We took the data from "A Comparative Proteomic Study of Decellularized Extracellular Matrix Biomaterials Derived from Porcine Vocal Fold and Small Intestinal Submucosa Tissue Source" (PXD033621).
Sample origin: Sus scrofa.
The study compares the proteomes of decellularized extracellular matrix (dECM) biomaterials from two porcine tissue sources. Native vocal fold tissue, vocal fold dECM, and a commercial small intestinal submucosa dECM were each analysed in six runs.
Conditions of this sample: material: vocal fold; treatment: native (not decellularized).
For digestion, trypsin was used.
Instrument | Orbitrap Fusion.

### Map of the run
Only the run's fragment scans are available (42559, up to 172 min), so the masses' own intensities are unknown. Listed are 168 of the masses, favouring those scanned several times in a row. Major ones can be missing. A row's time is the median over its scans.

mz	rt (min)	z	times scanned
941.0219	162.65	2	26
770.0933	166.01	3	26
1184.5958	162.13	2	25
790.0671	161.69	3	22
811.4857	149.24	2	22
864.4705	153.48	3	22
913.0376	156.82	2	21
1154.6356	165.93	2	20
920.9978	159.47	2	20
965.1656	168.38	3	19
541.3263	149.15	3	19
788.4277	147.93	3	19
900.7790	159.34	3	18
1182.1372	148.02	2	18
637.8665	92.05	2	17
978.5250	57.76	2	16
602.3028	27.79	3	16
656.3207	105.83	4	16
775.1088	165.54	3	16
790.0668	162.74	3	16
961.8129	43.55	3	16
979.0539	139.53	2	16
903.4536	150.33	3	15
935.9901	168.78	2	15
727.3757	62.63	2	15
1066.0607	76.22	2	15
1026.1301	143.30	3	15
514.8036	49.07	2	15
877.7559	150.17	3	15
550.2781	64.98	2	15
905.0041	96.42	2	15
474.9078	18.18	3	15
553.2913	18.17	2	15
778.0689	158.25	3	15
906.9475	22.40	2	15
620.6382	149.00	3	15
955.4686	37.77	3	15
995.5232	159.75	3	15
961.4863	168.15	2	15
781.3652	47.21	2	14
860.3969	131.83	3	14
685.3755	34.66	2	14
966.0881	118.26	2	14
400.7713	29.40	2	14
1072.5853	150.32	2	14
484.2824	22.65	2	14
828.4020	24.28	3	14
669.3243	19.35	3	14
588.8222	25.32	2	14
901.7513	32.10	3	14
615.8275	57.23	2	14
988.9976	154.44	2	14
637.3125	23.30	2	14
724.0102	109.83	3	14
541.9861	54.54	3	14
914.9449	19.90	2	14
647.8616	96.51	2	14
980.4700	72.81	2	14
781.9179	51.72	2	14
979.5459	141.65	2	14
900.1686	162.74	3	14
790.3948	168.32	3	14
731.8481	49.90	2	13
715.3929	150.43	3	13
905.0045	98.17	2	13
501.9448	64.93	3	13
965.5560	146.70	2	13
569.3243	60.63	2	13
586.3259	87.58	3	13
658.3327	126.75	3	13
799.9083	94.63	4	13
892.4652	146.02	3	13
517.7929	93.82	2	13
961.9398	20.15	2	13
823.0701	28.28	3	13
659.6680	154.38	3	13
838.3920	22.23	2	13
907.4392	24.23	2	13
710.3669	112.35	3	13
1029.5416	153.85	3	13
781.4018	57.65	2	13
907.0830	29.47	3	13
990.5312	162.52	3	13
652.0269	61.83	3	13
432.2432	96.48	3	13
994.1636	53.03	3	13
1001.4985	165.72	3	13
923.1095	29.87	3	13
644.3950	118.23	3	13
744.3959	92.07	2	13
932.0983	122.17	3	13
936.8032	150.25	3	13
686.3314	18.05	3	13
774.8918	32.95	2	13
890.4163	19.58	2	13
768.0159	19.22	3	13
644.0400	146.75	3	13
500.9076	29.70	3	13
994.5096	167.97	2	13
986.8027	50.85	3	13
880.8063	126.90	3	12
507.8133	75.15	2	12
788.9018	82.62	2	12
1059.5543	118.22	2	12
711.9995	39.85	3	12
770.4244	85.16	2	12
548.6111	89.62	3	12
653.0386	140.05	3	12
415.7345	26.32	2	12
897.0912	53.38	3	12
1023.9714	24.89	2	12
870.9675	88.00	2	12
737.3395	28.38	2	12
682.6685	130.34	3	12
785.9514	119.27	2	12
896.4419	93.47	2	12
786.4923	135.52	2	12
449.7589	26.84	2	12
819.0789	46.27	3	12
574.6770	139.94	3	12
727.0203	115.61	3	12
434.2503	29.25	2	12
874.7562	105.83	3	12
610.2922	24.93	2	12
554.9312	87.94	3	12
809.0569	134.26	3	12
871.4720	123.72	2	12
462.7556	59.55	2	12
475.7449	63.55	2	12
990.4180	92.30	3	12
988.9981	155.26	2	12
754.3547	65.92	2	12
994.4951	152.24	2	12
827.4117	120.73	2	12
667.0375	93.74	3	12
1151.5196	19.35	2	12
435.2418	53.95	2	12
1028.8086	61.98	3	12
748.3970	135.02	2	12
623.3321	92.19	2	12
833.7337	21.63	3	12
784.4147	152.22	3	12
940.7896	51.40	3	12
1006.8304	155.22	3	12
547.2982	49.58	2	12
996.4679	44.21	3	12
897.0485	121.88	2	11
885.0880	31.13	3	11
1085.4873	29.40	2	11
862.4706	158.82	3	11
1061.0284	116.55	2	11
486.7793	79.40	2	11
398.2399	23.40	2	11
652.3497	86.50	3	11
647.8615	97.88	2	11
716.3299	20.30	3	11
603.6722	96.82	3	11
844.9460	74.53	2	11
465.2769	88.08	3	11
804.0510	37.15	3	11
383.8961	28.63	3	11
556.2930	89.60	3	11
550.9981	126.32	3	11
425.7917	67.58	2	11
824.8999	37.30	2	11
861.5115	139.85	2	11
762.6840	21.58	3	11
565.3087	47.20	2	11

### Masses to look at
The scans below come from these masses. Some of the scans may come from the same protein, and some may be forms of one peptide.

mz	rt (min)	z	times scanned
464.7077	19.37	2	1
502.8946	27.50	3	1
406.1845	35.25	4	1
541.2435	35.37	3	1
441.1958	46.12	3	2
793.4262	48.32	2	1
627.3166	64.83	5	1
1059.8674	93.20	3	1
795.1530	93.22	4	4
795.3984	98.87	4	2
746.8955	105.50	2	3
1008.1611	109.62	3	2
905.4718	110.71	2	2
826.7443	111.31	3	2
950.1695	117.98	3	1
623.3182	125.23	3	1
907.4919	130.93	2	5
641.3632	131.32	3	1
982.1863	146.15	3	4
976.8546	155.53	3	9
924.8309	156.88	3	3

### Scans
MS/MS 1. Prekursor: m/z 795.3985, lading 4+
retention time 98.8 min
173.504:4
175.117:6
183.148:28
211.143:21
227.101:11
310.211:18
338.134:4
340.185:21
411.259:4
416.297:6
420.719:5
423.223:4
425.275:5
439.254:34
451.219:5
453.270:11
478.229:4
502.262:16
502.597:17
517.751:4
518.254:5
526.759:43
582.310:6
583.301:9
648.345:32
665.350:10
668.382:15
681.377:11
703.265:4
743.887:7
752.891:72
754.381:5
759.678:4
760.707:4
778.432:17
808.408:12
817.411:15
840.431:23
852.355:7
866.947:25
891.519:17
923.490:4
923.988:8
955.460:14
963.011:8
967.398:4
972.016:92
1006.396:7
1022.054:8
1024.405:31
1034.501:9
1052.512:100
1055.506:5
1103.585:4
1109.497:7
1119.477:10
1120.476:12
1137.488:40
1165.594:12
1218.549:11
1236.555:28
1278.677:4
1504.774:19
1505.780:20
Likeliest peptide: YASIC[+58.0055]QQN[+0.9840]GIVPIVEPEILPDGDHDLKR
Conf.: 0.95
What each peak is: 175.12 is y1, 183.15 is internal-PI-CO, 211.14 is internal-PI, 227.10 is internal-EP, 310.21 is internal-IVP, 340.19 is internal-PEI, 416.30 is y3, 420.72 is y7^2, 439.25 is internal-PIVE, 453.27 is internal-PEIL, 478.23 is y8^2, 502.26 is y13^3, 502.60 is y13^3 isotope, 517.75 is y9-H2O^2, 518.25 is y9-H2O^2 isotope, 526.76 is y9^2, 583.30 is y10^2, 648.35 is y17^3, 665.35 is internal-PIVEPE, 668.38 is y5, 743.89 is y13-H2O^2, 752.89 is y13^2, 808.41 is y14-H2O^2, 817.41 is y14^2, 840.43 is y7, 852.36 is b7, 866.95 is y15^2, 923.49 is y16^2, 923.99 is y16^2 isotope, 955.46 is y8, 963.01 is y17-H2O^2, 972.02 is y17^2, 1006.40 is b9-H2O, 1024.41 is b9, 1034.50 is y9-H2O, 1052.51 is y9, 1109.50 is a10, 1119.48 is b10-H2O, 1120.48 is b10-H2O isotope, 1137.49 is b10, 1165.59 is y10, 1218.55 is b11-H2O, 1236.56 is b11, 1278.68 is y11, 1504.77 is y13, 1505.78 is y13 isotope

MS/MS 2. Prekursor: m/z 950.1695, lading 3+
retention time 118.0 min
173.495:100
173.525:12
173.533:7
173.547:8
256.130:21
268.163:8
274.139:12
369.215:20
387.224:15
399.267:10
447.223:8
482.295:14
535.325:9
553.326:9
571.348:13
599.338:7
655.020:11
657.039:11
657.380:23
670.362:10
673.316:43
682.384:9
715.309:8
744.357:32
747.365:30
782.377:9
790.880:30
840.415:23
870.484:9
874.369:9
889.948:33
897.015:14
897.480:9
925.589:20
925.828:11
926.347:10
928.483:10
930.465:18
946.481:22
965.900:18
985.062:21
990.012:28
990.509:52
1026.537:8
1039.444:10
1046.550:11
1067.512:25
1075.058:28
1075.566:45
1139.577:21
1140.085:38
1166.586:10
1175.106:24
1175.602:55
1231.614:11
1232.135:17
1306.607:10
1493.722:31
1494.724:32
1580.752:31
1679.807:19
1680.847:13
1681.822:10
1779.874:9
Likeliest peptide: TATLLAEGLSLVVSPESIHSVAPENEGK
Conf.: 0.99
What each peak is: 256.13 is b3-H2O, 268.16 is internal-VAP, 274.14 is b3, 369.22 is b4-H2O, 387.22 is b4, 447.22 is y4, 482.30 is b5-H2O, 553.33 is b6-H2O, 571.35 is b6, 673.32 is y6, 682.38 is b7-H2O, 744.36 is y7, 747.37 is y14^2, 782.38 is y15-NH3^2, 790.88 is y15^2, 840.42 is y16^2, 870.48 is b9, 889.95 is y17^2, 930.47 is y9, 946.48 is y18^2, 990.01 is y19^2, 990.51 is y19^2 isotope, 1046.55 is y20^2, 1067.51 is y10, 1075.06 is y21^2, 1075.57 is y21^2 isotope, 1139.58 is y22^2, 1140.09 is y22^2 isotope, 1166.59 is y23-NH3^2, 1175.11 is y23^2, 1175.60 is y23^2 isotope, 1493.72 is y14, 1494.72 is y14 isotope, 1580.75 is y15, 1679.81 is y16

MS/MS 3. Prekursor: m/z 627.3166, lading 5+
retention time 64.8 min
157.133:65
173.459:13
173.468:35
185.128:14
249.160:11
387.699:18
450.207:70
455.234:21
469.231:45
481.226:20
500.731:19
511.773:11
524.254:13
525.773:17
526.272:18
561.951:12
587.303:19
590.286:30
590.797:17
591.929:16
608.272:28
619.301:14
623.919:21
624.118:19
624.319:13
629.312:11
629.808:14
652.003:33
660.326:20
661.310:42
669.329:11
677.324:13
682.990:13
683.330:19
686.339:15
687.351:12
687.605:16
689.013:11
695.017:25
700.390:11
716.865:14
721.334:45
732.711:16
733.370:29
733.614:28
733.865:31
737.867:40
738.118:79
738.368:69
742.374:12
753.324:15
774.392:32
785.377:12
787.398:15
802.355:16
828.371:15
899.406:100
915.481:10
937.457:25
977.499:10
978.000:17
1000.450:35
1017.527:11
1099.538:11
Likeliest peptide: ALSDHHIYLEGTLLKPNMVTPGHAC[+58.0055]TQK
Conf.: 0.99
What each peak is: 157.13 is a2, 185.13 is b2, 387.70 is b7^2, 450.21 is y8^2, 469.23 is b8^2, 481.23 is y13^3, 500.73 is y9^2, 525.77 is b9^2, 526.27 is b9^2 isotope, 608.27 is y5, 623.92 is p-NH3^5, 624.12 is p-NH3^5 isotope, 624.32 is p-NH3^5 2nd isotope, 652.00 is y18^3, 660.33 is b12-H2O^2, 661.31 is b6, 669.33 is b12^2, 695.02 is y19^3, 716.87 is b13-H2O^2, 721.33 is y13^2, 732.71 is y20^3, 774.39 is b7, 785.38 is y14^2, 802.36 is y7, 899.41 is y8, 937.46 is b8, 977.50 is y18^2, 978.00 is y18^2 isotope, 1000.45 is y9, 1017.53 is b18^2

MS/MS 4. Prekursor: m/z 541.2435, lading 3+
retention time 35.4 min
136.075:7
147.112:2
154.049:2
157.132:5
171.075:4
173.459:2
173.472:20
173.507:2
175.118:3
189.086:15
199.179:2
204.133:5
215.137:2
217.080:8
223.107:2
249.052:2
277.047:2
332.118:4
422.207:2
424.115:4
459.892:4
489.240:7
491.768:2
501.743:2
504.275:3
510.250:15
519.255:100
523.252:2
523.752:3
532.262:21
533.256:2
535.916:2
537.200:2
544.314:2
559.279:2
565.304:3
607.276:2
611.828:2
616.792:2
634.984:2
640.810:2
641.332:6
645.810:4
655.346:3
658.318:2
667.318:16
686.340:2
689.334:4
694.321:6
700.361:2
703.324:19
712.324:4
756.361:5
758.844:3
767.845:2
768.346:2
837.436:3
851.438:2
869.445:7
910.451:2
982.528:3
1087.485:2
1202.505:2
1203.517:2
Likeliest peptide: SEDC[+58.0055]FILDHGKDGK
Conf.: 0.99
What each peak is: 147.11 is y1, 189.09 is a2, 204.13 is y2, 217.08 is b2, 424.12 is internal-DC[+58.0055]F, 491.77 is y9^2, 504.28 is y5, 537.20 is internal-DC[+58.0055]FI, 565.30 is y10^2, 641.33 is y6, 645.81 is y11^2, 694.32 is y12-H2O^2, 703.32 is y12^2, 756.36 is y7, 758.84 is y13-H2O^2, 767.85 is y13^2, 768.35 is y13^2 isotope, 851.44 is y8-H2O, 869.45 is y8, 982.53 is y9

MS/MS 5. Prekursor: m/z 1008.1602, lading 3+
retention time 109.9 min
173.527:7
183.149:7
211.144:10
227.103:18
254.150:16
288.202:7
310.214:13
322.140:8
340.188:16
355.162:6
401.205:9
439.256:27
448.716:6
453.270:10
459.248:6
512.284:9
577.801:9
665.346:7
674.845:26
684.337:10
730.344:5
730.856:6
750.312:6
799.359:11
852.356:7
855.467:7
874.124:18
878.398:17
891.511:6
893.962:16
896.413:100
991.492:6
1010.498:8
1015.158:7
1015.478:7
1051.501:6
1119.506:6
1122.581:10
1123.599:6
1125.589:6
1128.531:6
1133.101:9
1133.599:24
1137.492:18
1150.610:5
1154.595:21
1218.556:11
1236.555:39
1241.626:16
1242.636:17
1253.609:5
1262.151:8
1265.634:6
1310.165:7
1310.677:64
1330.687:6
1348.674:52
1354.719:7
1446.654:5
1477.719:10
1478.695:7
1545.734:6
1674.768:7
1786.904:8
Relative to scan 1, this peptide measures about 156.11 Da lighter. Shared peaks include that scan's b7, b10 and b11. Shifted by that mass, divided by the ion's charge: scan 1's y5 to 512.28 (y4 here), y7 to 684.34 (y6 here), y8 to 799.36 (y7 here), y9 to 896.41 (y8 here), y9^2 to 448.72 (y8^2 here).
Likeliest peptide: YASIC[+58.0055]QQN[+0.9840]GIVPIVEPEILPDGDHDLK
Conf.: 0.85
What each peak is: 183.15 is internal-PI-CO, 211.14 is internal-PI, 227.10 is internal-EP, 310.21 is internal-IVP, 322.14 is b3, 340.19 is internal-PEI, 439.26 is internal-PIVE, 448.72 is y8^2, 453.27 is internal-PEIL, 512.28 is y4, 674.85 is y12^2, 684.34 is y6, 730.86 is y13-NH3^2, 799.36 is y7, 852.36 is b7, 878.40 is y8-H2O, 893.96 is y16^2, 896.41 is y8, 991.49 is y9-H2O, 1122.58 is y10, 1137.49 is b10, 1218.56 is b11-H2O, 1236.56 is b11, 1348.67 is y12, 1477.72 is y13, 1786.90 is y16

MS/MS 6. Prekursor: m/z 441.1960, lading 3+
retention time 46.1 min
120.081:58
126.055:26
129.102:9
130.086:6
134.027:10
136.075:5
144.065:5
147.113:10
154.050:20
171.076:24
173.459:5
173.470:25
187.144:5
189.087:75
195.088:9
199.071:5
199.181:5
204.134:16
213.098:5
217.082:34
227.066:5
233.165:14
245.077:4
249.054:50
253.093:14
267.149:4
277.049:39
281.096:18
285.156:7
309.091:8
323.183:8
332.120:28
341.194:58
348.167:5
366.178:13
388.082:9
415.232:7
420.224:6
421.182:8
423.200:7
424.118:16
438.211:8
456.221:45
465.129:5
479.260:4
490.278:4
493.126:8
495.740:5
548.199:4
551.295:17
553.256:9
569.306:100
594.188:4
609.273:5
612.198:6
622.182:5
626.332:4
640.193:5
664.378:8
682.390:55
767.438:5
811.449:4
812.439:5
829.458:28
Against scan 4, the neutral mass is about 300.14 Da lighter. Shared peaks include scan 4's b2, y1 and y2. Shifted by that mass, divided by the ion's charge: that scan's y6 to 341.19 (y3 here), y7 to 456.22 (y4 here), y8 to 569.31 (y5 here), y9 to 682.39 (y6 here), y10^2 to 415.23 (y7^2 here).
Likeliest peptide: SEDC[+58.0055]FILDHGK
Conf.: 0.99
What each peak is: 120.08 is imm. F, 129.10 is y1-H2O, 130.09 is y1-NH3, 147.11 is y1, 189.09 is a2, 195.09 is internal-HG, 199.07 is b2-H2O, 204.13 is y2, 217.08 is b2, 227.07 is internal-ED-H2O, 245.08 is internal-ED, 249.05 is internal-DC[+58.0055]-CO, 253.09 is internal-DH, 277.05 is internal-DC[+58.0055], 281.10 is internal-C[+58.0055]F-CO, 285.16 is y5^2, 309.09 is internal-C[+58.0055]F, 323.18 is y3-H2O, 341.19 is y3, 366.18 is internal-LDH, 415.23 is y7^2, 423.20 is internal-LDHG, 424.12 is internal-DC[+58.0055]F, 438.21 is y4-H2O, 456.22 is y4, 465.13 is a4, 479.26 is internal-ILDH, 493.13 is b4, 495.74 is y8^2, 551.30 is y5-H2O, 553.26 is y9^2, 569.31 is y5, 612.20 is a5, 622.18 is b5-H2O, 640.19 is b5, 664.38 is y6-H2O, 682.39 is y6, 811.45 is y7-H2O, 812.44 is y7-NH3, 829.46 is y7

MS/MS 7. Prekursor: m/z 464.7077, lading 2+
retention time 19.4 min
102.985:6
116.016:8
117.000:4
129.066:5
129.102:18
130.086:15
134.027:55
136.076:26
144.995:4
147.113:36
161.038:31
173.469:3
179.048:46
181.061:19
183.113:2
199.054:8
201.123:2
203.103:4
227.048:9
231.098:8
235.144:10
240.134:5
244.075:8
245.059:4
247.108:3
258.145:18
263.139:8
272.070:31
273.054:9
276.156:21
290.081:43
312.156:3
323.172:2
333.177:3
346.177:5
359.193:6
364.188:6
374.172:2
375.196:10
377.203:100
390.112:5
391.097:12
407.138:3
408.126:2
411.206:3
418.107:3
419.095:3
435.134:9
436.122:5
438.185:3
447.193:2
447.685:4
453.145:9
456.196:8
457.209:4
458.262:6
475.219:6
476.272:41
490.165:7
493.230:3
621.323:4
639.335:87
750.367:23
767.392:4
Likeliest peptide: C[+58.0055]QYVTEK
Conf.: 0.99
What each peak is: 129.10 is y1-H2O, 130.09 is y1-NH3, 134.03 is a1, 136.08 is imm. Y, 147.11 is y1, 183.11 is internal-VT-H2O, 201.12 is internal-VT, 203.10 is internal-TE-CO, 231.10 is internal-TE, 235.14 is internal-YV-CO, 258.15 is y2-H2O, 263.14 is internal-YV, 272.07 is b2-H2O, 273.05 is b2-NH3, 276.16 is y2, 290.08 is b2, 346.18 is internal-YVT-H2O, 359.19 is y3-H2O, 364.19 is internal-YVT, 375.20 is y6-H2O^2, 377.20 is y3, 435.13 is b3-H2O, 436.12 is b3-NH3, 453.15 is b3, 456.20 is p-NH3^2, 458.26 is y4-H2O, 476.27 is y4, 493.23 is internal-YVTE, 621.32 is y5-H2O, 639.34 is y5, 750.37 is y6-NH3, 767.39 is y6

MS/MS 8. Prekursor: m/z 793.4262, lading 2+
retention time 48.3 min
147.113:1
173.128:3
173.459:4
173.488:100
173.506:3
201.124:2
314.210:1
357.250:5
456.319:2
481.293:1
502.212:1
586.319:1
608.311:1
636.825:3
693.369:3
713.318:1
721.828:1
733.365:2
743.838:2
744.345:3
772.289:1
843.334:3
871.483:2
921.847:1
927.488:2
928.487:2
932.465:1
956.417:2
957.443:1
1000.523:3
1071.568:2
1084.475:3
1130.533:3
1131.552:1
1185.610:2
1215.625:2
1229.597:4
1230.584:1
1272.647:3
Likeliest peptide: SLLSNAEGDKDVPIK
Conf.: 0.99
What each peak is: 147.11 is y1, 173.13 is a2, 201.12 is b2, 314.21 is b3, 357.25 is y3, 456.32 is y4, 586.32 is b6, 636.83 is y12^2, 693.37 is y13^2, 871.48 is y8, 1000.52 is y9, 1071.57 is y10, 1130.53 is b11, 1185.61 is y11, 1229.60 is b12, 1272.65 is y12

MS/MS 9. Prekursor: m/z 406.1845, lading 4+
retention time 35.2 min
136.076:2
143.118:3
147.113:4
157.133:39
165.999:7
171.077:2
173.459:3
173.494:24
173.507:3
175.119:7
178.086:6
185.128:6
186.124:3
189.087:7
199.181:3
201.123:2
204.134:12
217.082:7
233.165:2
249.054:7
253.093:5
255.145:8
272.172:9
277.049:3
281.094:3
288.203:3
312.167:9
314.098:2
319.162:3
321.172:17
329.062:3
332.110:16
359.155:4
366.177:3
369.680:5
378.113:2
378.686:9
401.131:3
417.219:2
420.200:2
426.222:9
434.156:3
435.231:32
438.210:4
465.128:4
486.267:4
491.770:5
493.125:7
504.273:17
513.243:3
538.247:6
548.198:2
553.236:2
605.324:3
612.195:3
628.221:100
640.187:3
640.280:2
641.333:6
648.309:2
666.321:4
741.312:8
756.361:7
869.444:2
Same neutral mass as scan 4, at another charge and at about the same time. The peaks in common include scan 4's b2, y1, y2, y5, y6, y7, y8 and y9^2.
Likeliest peptide: SEDC[+58.0055]FILDHGKDGK
Conf.: 0.99
What each peak is: 147.11 is y1, 186.12 is y2-H2O, 189.09 is a2, 204.13 is y2, 217.08 is b2, 312.17 is y6-H2O^2, 314.10 is b3-H2O, 319.16 is y3, 321.17 is y6^2, 332.11 is b3, 366.18 is internal-LDH, 369.68 is y7-H2O^2, 378.69 is y7^2, 426.22 is y8-H2O^2, 435.23 is y8^2, 438.21 is internal-DHGK, 465.13 is a4, 486.27 is y5-H2O, 491.77 is y9^2, 493.13 is b4, 504.27 is y5, 612.20 is a5, 640.19 is b5, 641.33 is y6, 756.36 is y7, 869.44 is y8

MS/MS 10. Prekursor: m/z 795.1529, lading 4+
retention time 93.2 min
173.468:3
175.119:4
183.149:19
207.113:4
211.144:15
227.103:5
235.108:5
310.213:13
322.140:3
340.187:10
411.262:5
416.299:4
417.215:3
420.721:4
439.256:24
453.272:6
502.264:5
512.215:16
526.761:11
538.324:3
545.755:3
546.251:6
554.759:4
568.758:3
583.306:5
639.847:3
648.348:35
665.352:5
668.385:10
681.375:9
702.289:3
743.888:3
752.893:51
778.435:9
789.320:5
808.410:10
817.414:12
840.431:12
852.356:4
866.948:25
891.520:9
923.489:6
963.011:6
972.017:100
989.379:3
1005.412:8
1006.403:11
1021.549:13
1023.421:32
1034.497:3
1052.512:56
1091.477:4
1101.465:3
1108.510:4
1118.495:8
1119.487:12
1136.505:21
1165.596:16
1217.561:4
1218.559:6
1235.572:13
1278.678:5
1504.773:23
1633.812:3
Relative to scan 1, this peptide measures about 0.98 Da lighter. Recurring here: scan 1's y13, y13^2, y13^3, y14^2, y15^2, y16^2, y17^2 and y17^3. Shifted by that mass: scan 1's b9 to 1023.42, b10 to 1136.51, b11 to 1235.57.
Likeliest peptide: YASIC[+58.0055]QQNGIVPIVEPEILPDGDHDLKR
Conf.: 0.99
What each peak is: 175.12 is y1, 183.15 is internal-PI-CO, 207.11 is a2, 211.14 is internal-PI, 227.10 is internal-EP, 235.11 is b2, 310.21 is internal-IVP, 322.14 is b3, 340.19 is internal-PEI, 416.30 is y3, 417.22 is b4-H2O, 420.72 is y7^2, 439.26 is internal-PIVE, 453.27 is internal-PEIL, 502.26 is y13^3, 526.76 is y9^2, 583.31 is y10^2, 639.85 is y11^2, 648.35 is y17^3, 665.35 is internal-PIVEPE, 668.39 is y5, 681.38 is y18^3, 743.89 is y13-H2O^2, 752.89 is y13^2, 808.41 is y14-H2O^2, 817.41 is y14^2, 840.43 is y7, 852.36 is b7, 866.95 is y15^2, 923.49 is y16^2, 963.01 is y17-H2O^2, 972.02 is y17^2, 1005.41 is b9-H2O, 1006.40 is b9-NH3, 1021.55 is y18^2, 1023.42 is b9, 1034.50 is y9-H2O, 1052.51 is y9, 1108.51 is a10, 1118.50 is b10-H2O, 1119.49 is b10-NH3, 1136.51 is b10, 1165.60 is y10, 1217.56 is b11-H2O, 1218.56 is b11-NH3, 1235.57 is b11, 1278.68 is y11, 1504.77 is y13, 1633.81 is y14

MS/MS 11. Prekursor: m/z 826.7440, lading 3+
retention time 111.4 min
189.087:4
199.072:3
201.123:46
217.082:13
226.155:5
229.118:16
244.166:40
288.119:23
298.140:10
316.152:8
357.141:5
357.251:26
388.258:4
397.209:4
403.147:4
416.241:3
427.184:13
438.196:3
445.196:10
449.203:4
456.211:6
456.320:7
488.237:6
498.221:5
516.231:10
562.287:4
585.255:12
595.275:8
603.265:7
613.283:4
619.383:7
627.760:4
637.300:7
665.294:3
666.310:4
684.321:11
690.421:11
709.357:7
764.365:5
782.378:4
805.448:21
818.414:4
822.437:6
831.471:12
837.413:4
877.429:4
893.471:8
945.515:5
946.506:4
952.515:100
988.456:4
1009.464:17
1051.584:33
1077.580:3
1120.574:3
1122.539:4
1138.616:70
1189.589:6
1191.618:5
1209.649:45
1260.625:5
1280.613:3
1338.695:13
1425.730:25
Likeliest peptide: VSN[+0.9840]GAGTMTVSLVADENPFAQGALK
Conf.: 0.55
What each peak is: 388.26 is y4, 416.24 is y8^2, 831.47 is y8, 945.52 is y9, 1189.59 is y11, 1260.63 is y12

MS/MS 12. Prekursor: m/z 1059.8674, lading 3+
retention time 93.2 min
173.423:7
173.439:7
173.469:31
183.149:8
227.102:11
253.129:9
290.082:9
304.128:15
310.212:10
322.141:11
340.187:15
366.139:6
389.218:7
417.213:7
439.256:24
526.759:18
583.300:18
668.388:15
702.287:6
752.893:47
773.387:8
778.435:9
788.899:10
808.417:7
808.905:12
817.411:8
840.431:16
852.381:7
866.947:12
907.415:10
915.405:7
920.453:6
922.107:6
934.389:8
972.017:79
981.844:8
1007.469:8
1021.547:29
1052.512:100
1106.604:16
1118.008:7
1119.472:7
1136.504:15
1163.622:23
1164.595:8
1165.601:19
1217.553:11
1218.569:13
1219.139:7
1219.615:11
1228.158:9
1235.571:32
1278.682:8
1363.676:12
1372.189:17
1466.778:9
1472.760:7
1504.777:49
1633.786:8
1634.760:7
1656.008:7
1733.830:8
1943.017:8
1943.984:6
Same neutral mass as scan 10, in a different charge state and at about the same time. The peaks in common include that scan's y10^2, y11, y13, y13^2, y14^2, y15^2, y17^2 and y18^2.
Likeliest peptide: YASIC[+58.0055]QQNGIVPIVEPEILPDGDHDLKR
Conf.: 0.99
What each peak is: 227.10 is internal-EP, 290.08 is internal-C[+58.0055]Q, 304.13 is b3-H2O, 310.21 is internal-IVP, 322.14 is b3, 340.19 is internal-PEI, 417.21 is b4-H2O, 439.26 is internal-PIVE, 526.76 is y9^2, 583.30 is y10^2, 668.39 is y5, 752.89 is y13^2, 808.42 is y14-H2O^2, 808.91 is y14-NH3^2, 817.41 is y14^2, 840.43 is y7, 866.95 is y15^2, 972.02 is y17^2, 1021.55 is y18^2, 1052.51 is y9, 1106.60 is y20^2, 1119.47 is b10-NH3, 1136.50 is b10, 1163.62 is y21^2, 1165.60 is y10, 1217.55 is b11-H2O, 1219.14 is y22-NH3^2, 1235.57 is b11, 1278.68 is y11, 1363.68 is y24-NH3^2, 1372.19 is y24^2, 1504.78 is y13, 1943.02 is y17

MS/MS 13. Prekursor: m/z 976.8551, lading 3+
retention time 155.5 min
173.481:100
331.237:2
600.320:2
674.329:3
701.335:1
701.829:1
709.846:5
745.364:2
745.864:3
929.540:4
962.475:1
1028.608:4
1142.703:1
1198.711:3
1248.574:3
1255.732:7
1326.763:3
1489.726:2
Likeliest peptide: VAGMLQSFQGNDVAAIAGGLVDAEALVALK
Conf.: 0.90
What each peak is: 331.24 is y3, 600.32 is b6, 929.54 is y9, 962.48 is b9, 1028.61 is y10, 1198.71 is y12, 1248.57 is b12, 1255.73 is y13, 1326.76 is y14, 1489.73 is b15

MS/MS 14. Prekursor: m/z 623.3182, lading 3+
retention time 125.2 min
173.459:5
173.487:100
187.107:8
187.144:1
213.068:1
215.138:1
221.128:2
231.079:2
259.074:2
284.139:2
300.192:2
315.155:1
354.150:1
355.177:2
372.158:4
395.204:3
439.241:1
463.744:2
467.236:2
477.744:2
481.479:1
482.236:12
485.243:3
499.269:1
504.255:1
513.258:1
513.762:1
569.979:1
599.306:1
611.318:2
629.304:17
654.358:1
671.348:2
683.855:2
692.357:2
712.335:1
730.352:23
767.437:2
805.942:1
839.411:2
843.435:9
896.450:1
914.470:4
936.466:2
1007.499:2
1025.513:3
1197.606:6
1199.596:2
Likeliest peptide: C[+58.0055]PLLK[+58.0055]PWALTFSYGR
Conf.: 0.75
What each peak is: 187.14 is internal-LT-CO, 215.14 is internal-LT, 231.08 is a2, 259.07 is b2, 284.14 is internal-PW, 300.19 is internal-LK[+58.0055], 315.16 is y5^2, 354.15 is b3-H2O, 355.18 is internal-PWA, 372.16 is b3, 395.20 is y3, 467.24 is b4-H2O, 477.74 is b7^2, 482.24 is y4, 485.24 is b4, 504.26 is b8-H2O^2, 513.26 is b8^2, 513.76 is b8^2 isotope, 599.31 is y10^2, 611.32 is b10-H2O^2, 629.30 is y5, 671.35 is b5, 692.36 is y11^2, 712.34 is y6-H2O, 730.35 is y6, 843.44 is y7, 914.47 is y8, 936.47 is b7-H2O, 1007.50 is b8-H2O, 1025.51 is b8, 1197.61 is y10

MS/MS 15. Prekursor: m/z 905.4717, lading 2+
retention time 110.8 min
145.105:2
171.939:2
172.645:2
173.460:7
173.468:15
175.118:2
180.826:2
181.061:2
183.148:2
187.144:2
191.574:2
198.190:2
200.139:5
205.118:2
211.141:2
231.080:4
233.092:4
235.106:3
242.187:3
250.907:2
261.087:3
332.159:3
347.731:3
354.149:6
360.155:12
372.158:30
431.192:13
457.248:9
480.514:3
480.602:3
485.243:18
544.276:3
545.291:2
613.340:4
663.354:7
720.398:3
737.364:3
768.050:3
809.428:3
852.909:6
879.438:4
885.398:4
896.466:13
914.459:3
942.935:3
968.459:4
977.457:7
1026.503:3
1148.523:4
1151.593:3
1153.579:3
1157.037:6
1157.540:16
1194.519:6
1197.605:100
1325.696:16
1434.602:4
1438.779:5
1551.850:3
Likeliest peptide: C[+58.0055]PLLKPWALTFSYGR
Conf.: 0.90
What each peak is: 175.12 is y1, 183.15 is internal-PL-CO, 211.14 is internal-PL, 231.08 is a2, 235.11 is internal-FS, 242.19 is internal-LK, 354.15 is b3-H2O, 372.16 is b3, 457.25 is a4, 485.24 is b4, 613.34 is b5, 663.35 is y11^2, 879.44 is b7-NH3, 896.47 is b7, 914.46 is y8, 1197.61 is y10, 1325.70 is y11, 1438.78 is y12, 1551.85 is y13

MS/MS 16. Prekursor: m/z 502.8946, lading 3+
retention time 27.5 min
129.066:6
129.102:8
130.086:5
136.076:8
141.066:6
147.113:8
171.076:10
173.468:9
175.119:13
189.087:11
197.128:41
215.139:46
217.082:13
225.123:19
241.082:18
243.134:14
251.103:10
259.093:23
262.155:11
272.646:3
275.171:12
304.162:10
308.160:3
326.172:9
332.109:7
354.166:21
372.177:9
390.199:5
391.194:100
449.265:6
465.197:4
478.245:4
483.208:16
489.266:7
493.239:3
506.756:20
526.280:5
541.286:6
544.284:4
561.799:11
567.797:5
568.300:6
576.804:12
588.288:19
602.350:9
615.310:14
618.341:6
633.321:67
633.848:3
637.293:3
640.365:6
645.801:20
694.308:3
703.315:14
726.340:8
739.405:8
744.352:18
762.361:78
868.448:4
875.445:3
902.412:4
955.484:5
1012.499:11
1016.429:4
Likeliest peptide: TDDYGSEHLVDGAK
Conf.: 0.99
What each peak is: 129.10 is y1-H2O, 130.09 is y1-NH3, 136.08 is imm. Y, 147.11 is y1, 189.09 is a2, 217.08 is b2, 275.17 is y3, 332.11 is b3, 390.20 is y4, 478.25 is y9^2, 489.27 is y5, 506.76 is y10^2, 588.29 is y11^2, 602.35 is y6, 637.29 is y12-NH3^2, 645.80 is y12^2, 694.31 is y13-H2O^2, 703.32 is y13^2, 739.41 is y7, 868.45 is y8, 955.48 is y9, 1012.50 is y10
Another precursor seems to contribute: ELEEISER, charge 2, m/z 502.75; its peaks: 175.12 is y1, 243.13 is b2, 304.16 is y2, 372.18 is b3, 391.19 is y3, 633.32 is y5, 762.36 is y6, 875.45 is y7

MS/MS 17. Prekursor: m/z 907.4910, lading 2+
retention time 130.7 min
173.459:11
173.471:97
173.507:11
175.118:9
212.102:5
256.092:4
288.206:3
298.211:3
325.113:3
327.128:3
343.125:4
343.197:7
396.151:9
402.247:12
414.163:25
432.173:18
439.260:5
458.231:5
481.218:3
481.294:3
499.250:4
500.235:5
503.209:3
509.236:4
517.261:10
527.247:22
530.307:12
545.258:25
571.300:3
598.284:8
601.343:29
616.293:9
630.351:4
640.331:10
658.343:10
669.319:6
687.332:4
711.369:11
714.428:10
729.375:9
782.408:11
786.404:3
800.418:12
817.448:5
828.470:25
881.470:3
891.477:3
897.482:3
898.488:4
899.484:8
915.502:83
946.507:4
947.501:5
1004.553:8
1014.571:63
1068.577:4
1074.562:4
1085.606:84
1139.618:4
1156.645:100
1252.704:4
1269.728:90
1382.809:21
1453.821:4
Likeliest peptide: SDGTAILAAVSNIAQNIR
Conf.: 0.99
What each peak is: 175.12 is y1, 288.21 is y2, 298.21 is internal-AIL, 343.13 is b4-H2O, 343.20 is internal-GTAI, 402.25 is y3, 414.16 is b5-H2O, 432.17 is b5, 517.26 is a6, 527.25 is b6-H2O, 530.31 is y4, 545.26 is b6, 601.34 is y5, 630.35 is a7, 640.33 is b7-H2O, 658.34 is b7, 711.37 is b8-H2O, 714.43 is y6, 729.38 is b8, 782.41 is b9-H2O, 800.42 is b9, 828.47 is y7, 881.47 is b10-H2O, 898.49 is p-H2O^2, 899.48 is b10, 915.50 is y8, 1014.57 is y9, 1068.58 is y10-NH3, 1085.61 is y10, 1139.62 is y11-NH3, 1156.65 is y11, 1252.70 is y12-NH3, 1269.73 is y12, 1382.81 is y13

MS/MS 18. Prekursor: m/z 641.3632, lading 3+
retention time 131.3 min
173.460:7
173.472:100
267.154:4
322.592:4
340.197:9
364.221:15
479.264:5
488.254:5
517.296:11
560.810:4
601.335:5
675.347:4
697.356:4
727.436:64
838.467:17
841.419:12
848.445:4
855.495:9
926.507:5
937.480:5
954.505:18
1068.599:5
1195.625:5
Likeliest peptide: GPNVVGPYGLLQPIADALK
Conf.: 0.90
What each peak is: 364.22 is y7^2, 517.30 is y5, 727.44 is y7, 838.47 is y8-NH3, 841.42 is b9, 855.50 is y8, 926.51 is a10, 937.48 is b10-NH3, 954.51 is b10

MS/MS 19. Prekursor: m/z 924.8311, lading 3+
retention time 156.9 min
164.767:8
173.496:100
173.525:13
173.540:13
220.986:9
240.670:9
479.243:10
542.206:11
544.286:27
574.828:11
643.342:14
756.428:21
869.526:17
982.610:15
Likeliest peptide: SNYLLNTTIAGVEEADVILLVGTNPR
Conf.: 0.60
What each peak is: 544.29 is y5, 643.34 is y6, 756.43 is y7, 869.53 is y8, 982.61 is y9

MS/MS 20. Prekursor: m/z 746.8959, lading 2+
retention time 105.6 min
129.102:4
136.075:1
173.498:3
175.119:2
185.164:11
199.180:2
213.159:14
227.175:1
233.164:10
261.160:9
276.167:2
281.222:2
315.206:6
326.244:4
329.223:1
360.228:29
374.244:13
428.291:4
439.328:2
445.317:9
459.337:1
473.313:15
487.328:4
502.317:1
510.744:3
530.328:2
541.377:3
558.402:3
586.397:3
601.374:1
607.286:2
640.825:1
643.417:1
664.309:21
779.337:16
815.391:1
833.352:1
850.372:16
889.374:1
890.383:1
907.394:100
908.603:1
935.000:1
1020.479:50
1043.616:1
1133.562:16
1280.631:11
Likeliest peptide: VLFLLGADGGC[+58.0055]ITR
Conf.: 0.99
What each peak is: 175.12 is y1, 185.16 is a2, 199.18 is internal-LL-CO, 213.16 is b2, 227.18 is internal-LL, 233.16 is internal-LF-CO, 261.16 is internal-LF, 276.17 is y2, 360.23 is b3, 374.24 is internal-LFL, 445.32 is a4, 473.31 is b4, 487.33 is internal-LFLL, 510.74 is y10^2, 558.40 is a5, 586.40 is b5, 607.29 is y5, 640.83 is y12^2, 643.42 is b6, 664.31 is y6, 779.34 is y7, 833.35 is y8-NH3, 850.37 is y8, 907.39 is y9, 1020.48 is y10, 1133.56 is y11, 1280.63 is y12

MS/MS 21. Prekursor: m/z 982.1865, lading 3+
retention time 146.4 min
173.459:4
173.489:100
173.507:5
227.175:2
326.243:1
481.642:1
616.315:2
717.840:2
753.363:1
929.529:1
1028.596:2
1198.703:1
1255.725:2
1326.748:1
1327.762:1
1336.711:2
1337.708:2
Against scan 13, the neutral mass is about 15.99 Da heavier. The peaks in common include that scan's y9, y10, y12 and y13. Shifted by that mass: that scan's b6 to 616.32.
Likeliest peptide: VAGM[+15.9949]LQSFQGNDVAAIAGGLVDAEALVALK
Conf.: 0.60
What each peak is: 616.32 is b6, 929.53 is y9, 1028.60 is y10, 1198.70 is y12, 1255.73 is y13

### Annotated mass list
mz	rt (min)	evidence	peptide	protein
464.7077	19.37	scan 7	C[+58.0055]QYVTEK	ALDOA
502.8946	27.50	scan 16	TDDYGSEHLVDGAK	CA1
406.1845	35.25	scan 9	SEDC[+58.0055]FILDHGKDGK	GSN
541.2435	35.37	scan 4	SEDC[+58.0055]FILDHGKDGK	GSN
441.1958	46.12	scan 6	SEDC[+58.0055]FILDHGK	GSN
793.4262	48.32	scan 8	SLLSNAEGDKDVPIK	CA1
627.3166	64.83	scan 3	ALSDHHIYLEGTLLKPNMVTPGHAC[+58.0055]TQK	ALDOA
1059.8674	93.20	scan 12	YASIC[+58.0055]QQNGIVPIVEPEILPDGDHDLKR	ALDOA
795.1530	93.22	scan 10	YASIC[+58.0055]QQNGIVPIVEPEILPDGDHDLKR	ALDOA
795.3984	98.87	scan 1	YASIC[+58.0055]QQN[+0.9840]GIVPIVEPEILPDGDHDLKR	ALDOA
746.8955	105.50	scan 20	VLFLLGADGGC[+58.0055]ITR	NDUFS1
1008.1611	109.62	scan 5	YASIC[+58.0055]QQN[+0.9840]GIVPIVEPEILPDGDHDLK	ALDOA
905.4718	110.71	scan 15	C[+58.0055]PLLKPWALTFSYGR	ALDOA
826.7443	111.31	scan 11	VSN[+0.9840]GAGTMTVSLVADENPFAQGALK (uncertain)	GSN, if the peptide is right
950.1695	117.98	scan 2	TATLLAEGLSLVVSPESIHSVAPENEGK	TMEM43
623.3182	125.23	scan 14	C[+58.0055]PLLK[+58.0055]PWALTFSYGR (uncertain)	ALDOA, if the peptide is right
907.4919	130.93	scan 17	SDGTAILAAVSNIAQNIR	NDUFS1
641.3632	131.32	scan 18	GPNVVGPYGLLQPIADALK	MT-ND1
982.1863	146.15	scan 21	VAGM[+15.9949]LQSFQGNDVAAIAGGLVDAEALVALK (uncertain)	NDUFS1, if the peptide is right
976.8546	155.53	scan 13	VAGMLQSFQGNDVAAIAGGLVDAEALVALK	NDUFS1
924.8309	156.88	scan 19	SNYLLNTTIAGVEEADVILLVGTNPR (uncertain)	NDUFS1, if the peptide is right

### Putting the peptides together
- Scans 1, 3, 5, 7, 10, 12 and 15: 5 peptides of Fructose-bisphosphate aldolase (ALDOA, A0A8D1HN75). These scans cover residues 346-380, 388-415 and 462-476 of its 536 residues. Scan 14 may belong here too.
- Scans 4, 6 and 9: 2 peptides of Gelsolin (GSN, P20305). These scans cover residues 318-331 of its 772 residues. Scan 11 may belong here too.
- Scans 8 and 16: 2 peptides of Carbonic anhydrase (CA1, A0A8D0JYP3). These scans cover residues 107-120 and 235-249 of its 267 residues.
- Scans 13, 17 and 20: 3 peptides of NADH-ubiquinone oxidoreductase 75 kDa subunit, mitochondrial (NDUFS1, A0A8D1AAL8). These scans cover residues 348-377, 506-523 and 566-579 of its 749 residues. Scans 19 and 21 may belong here too.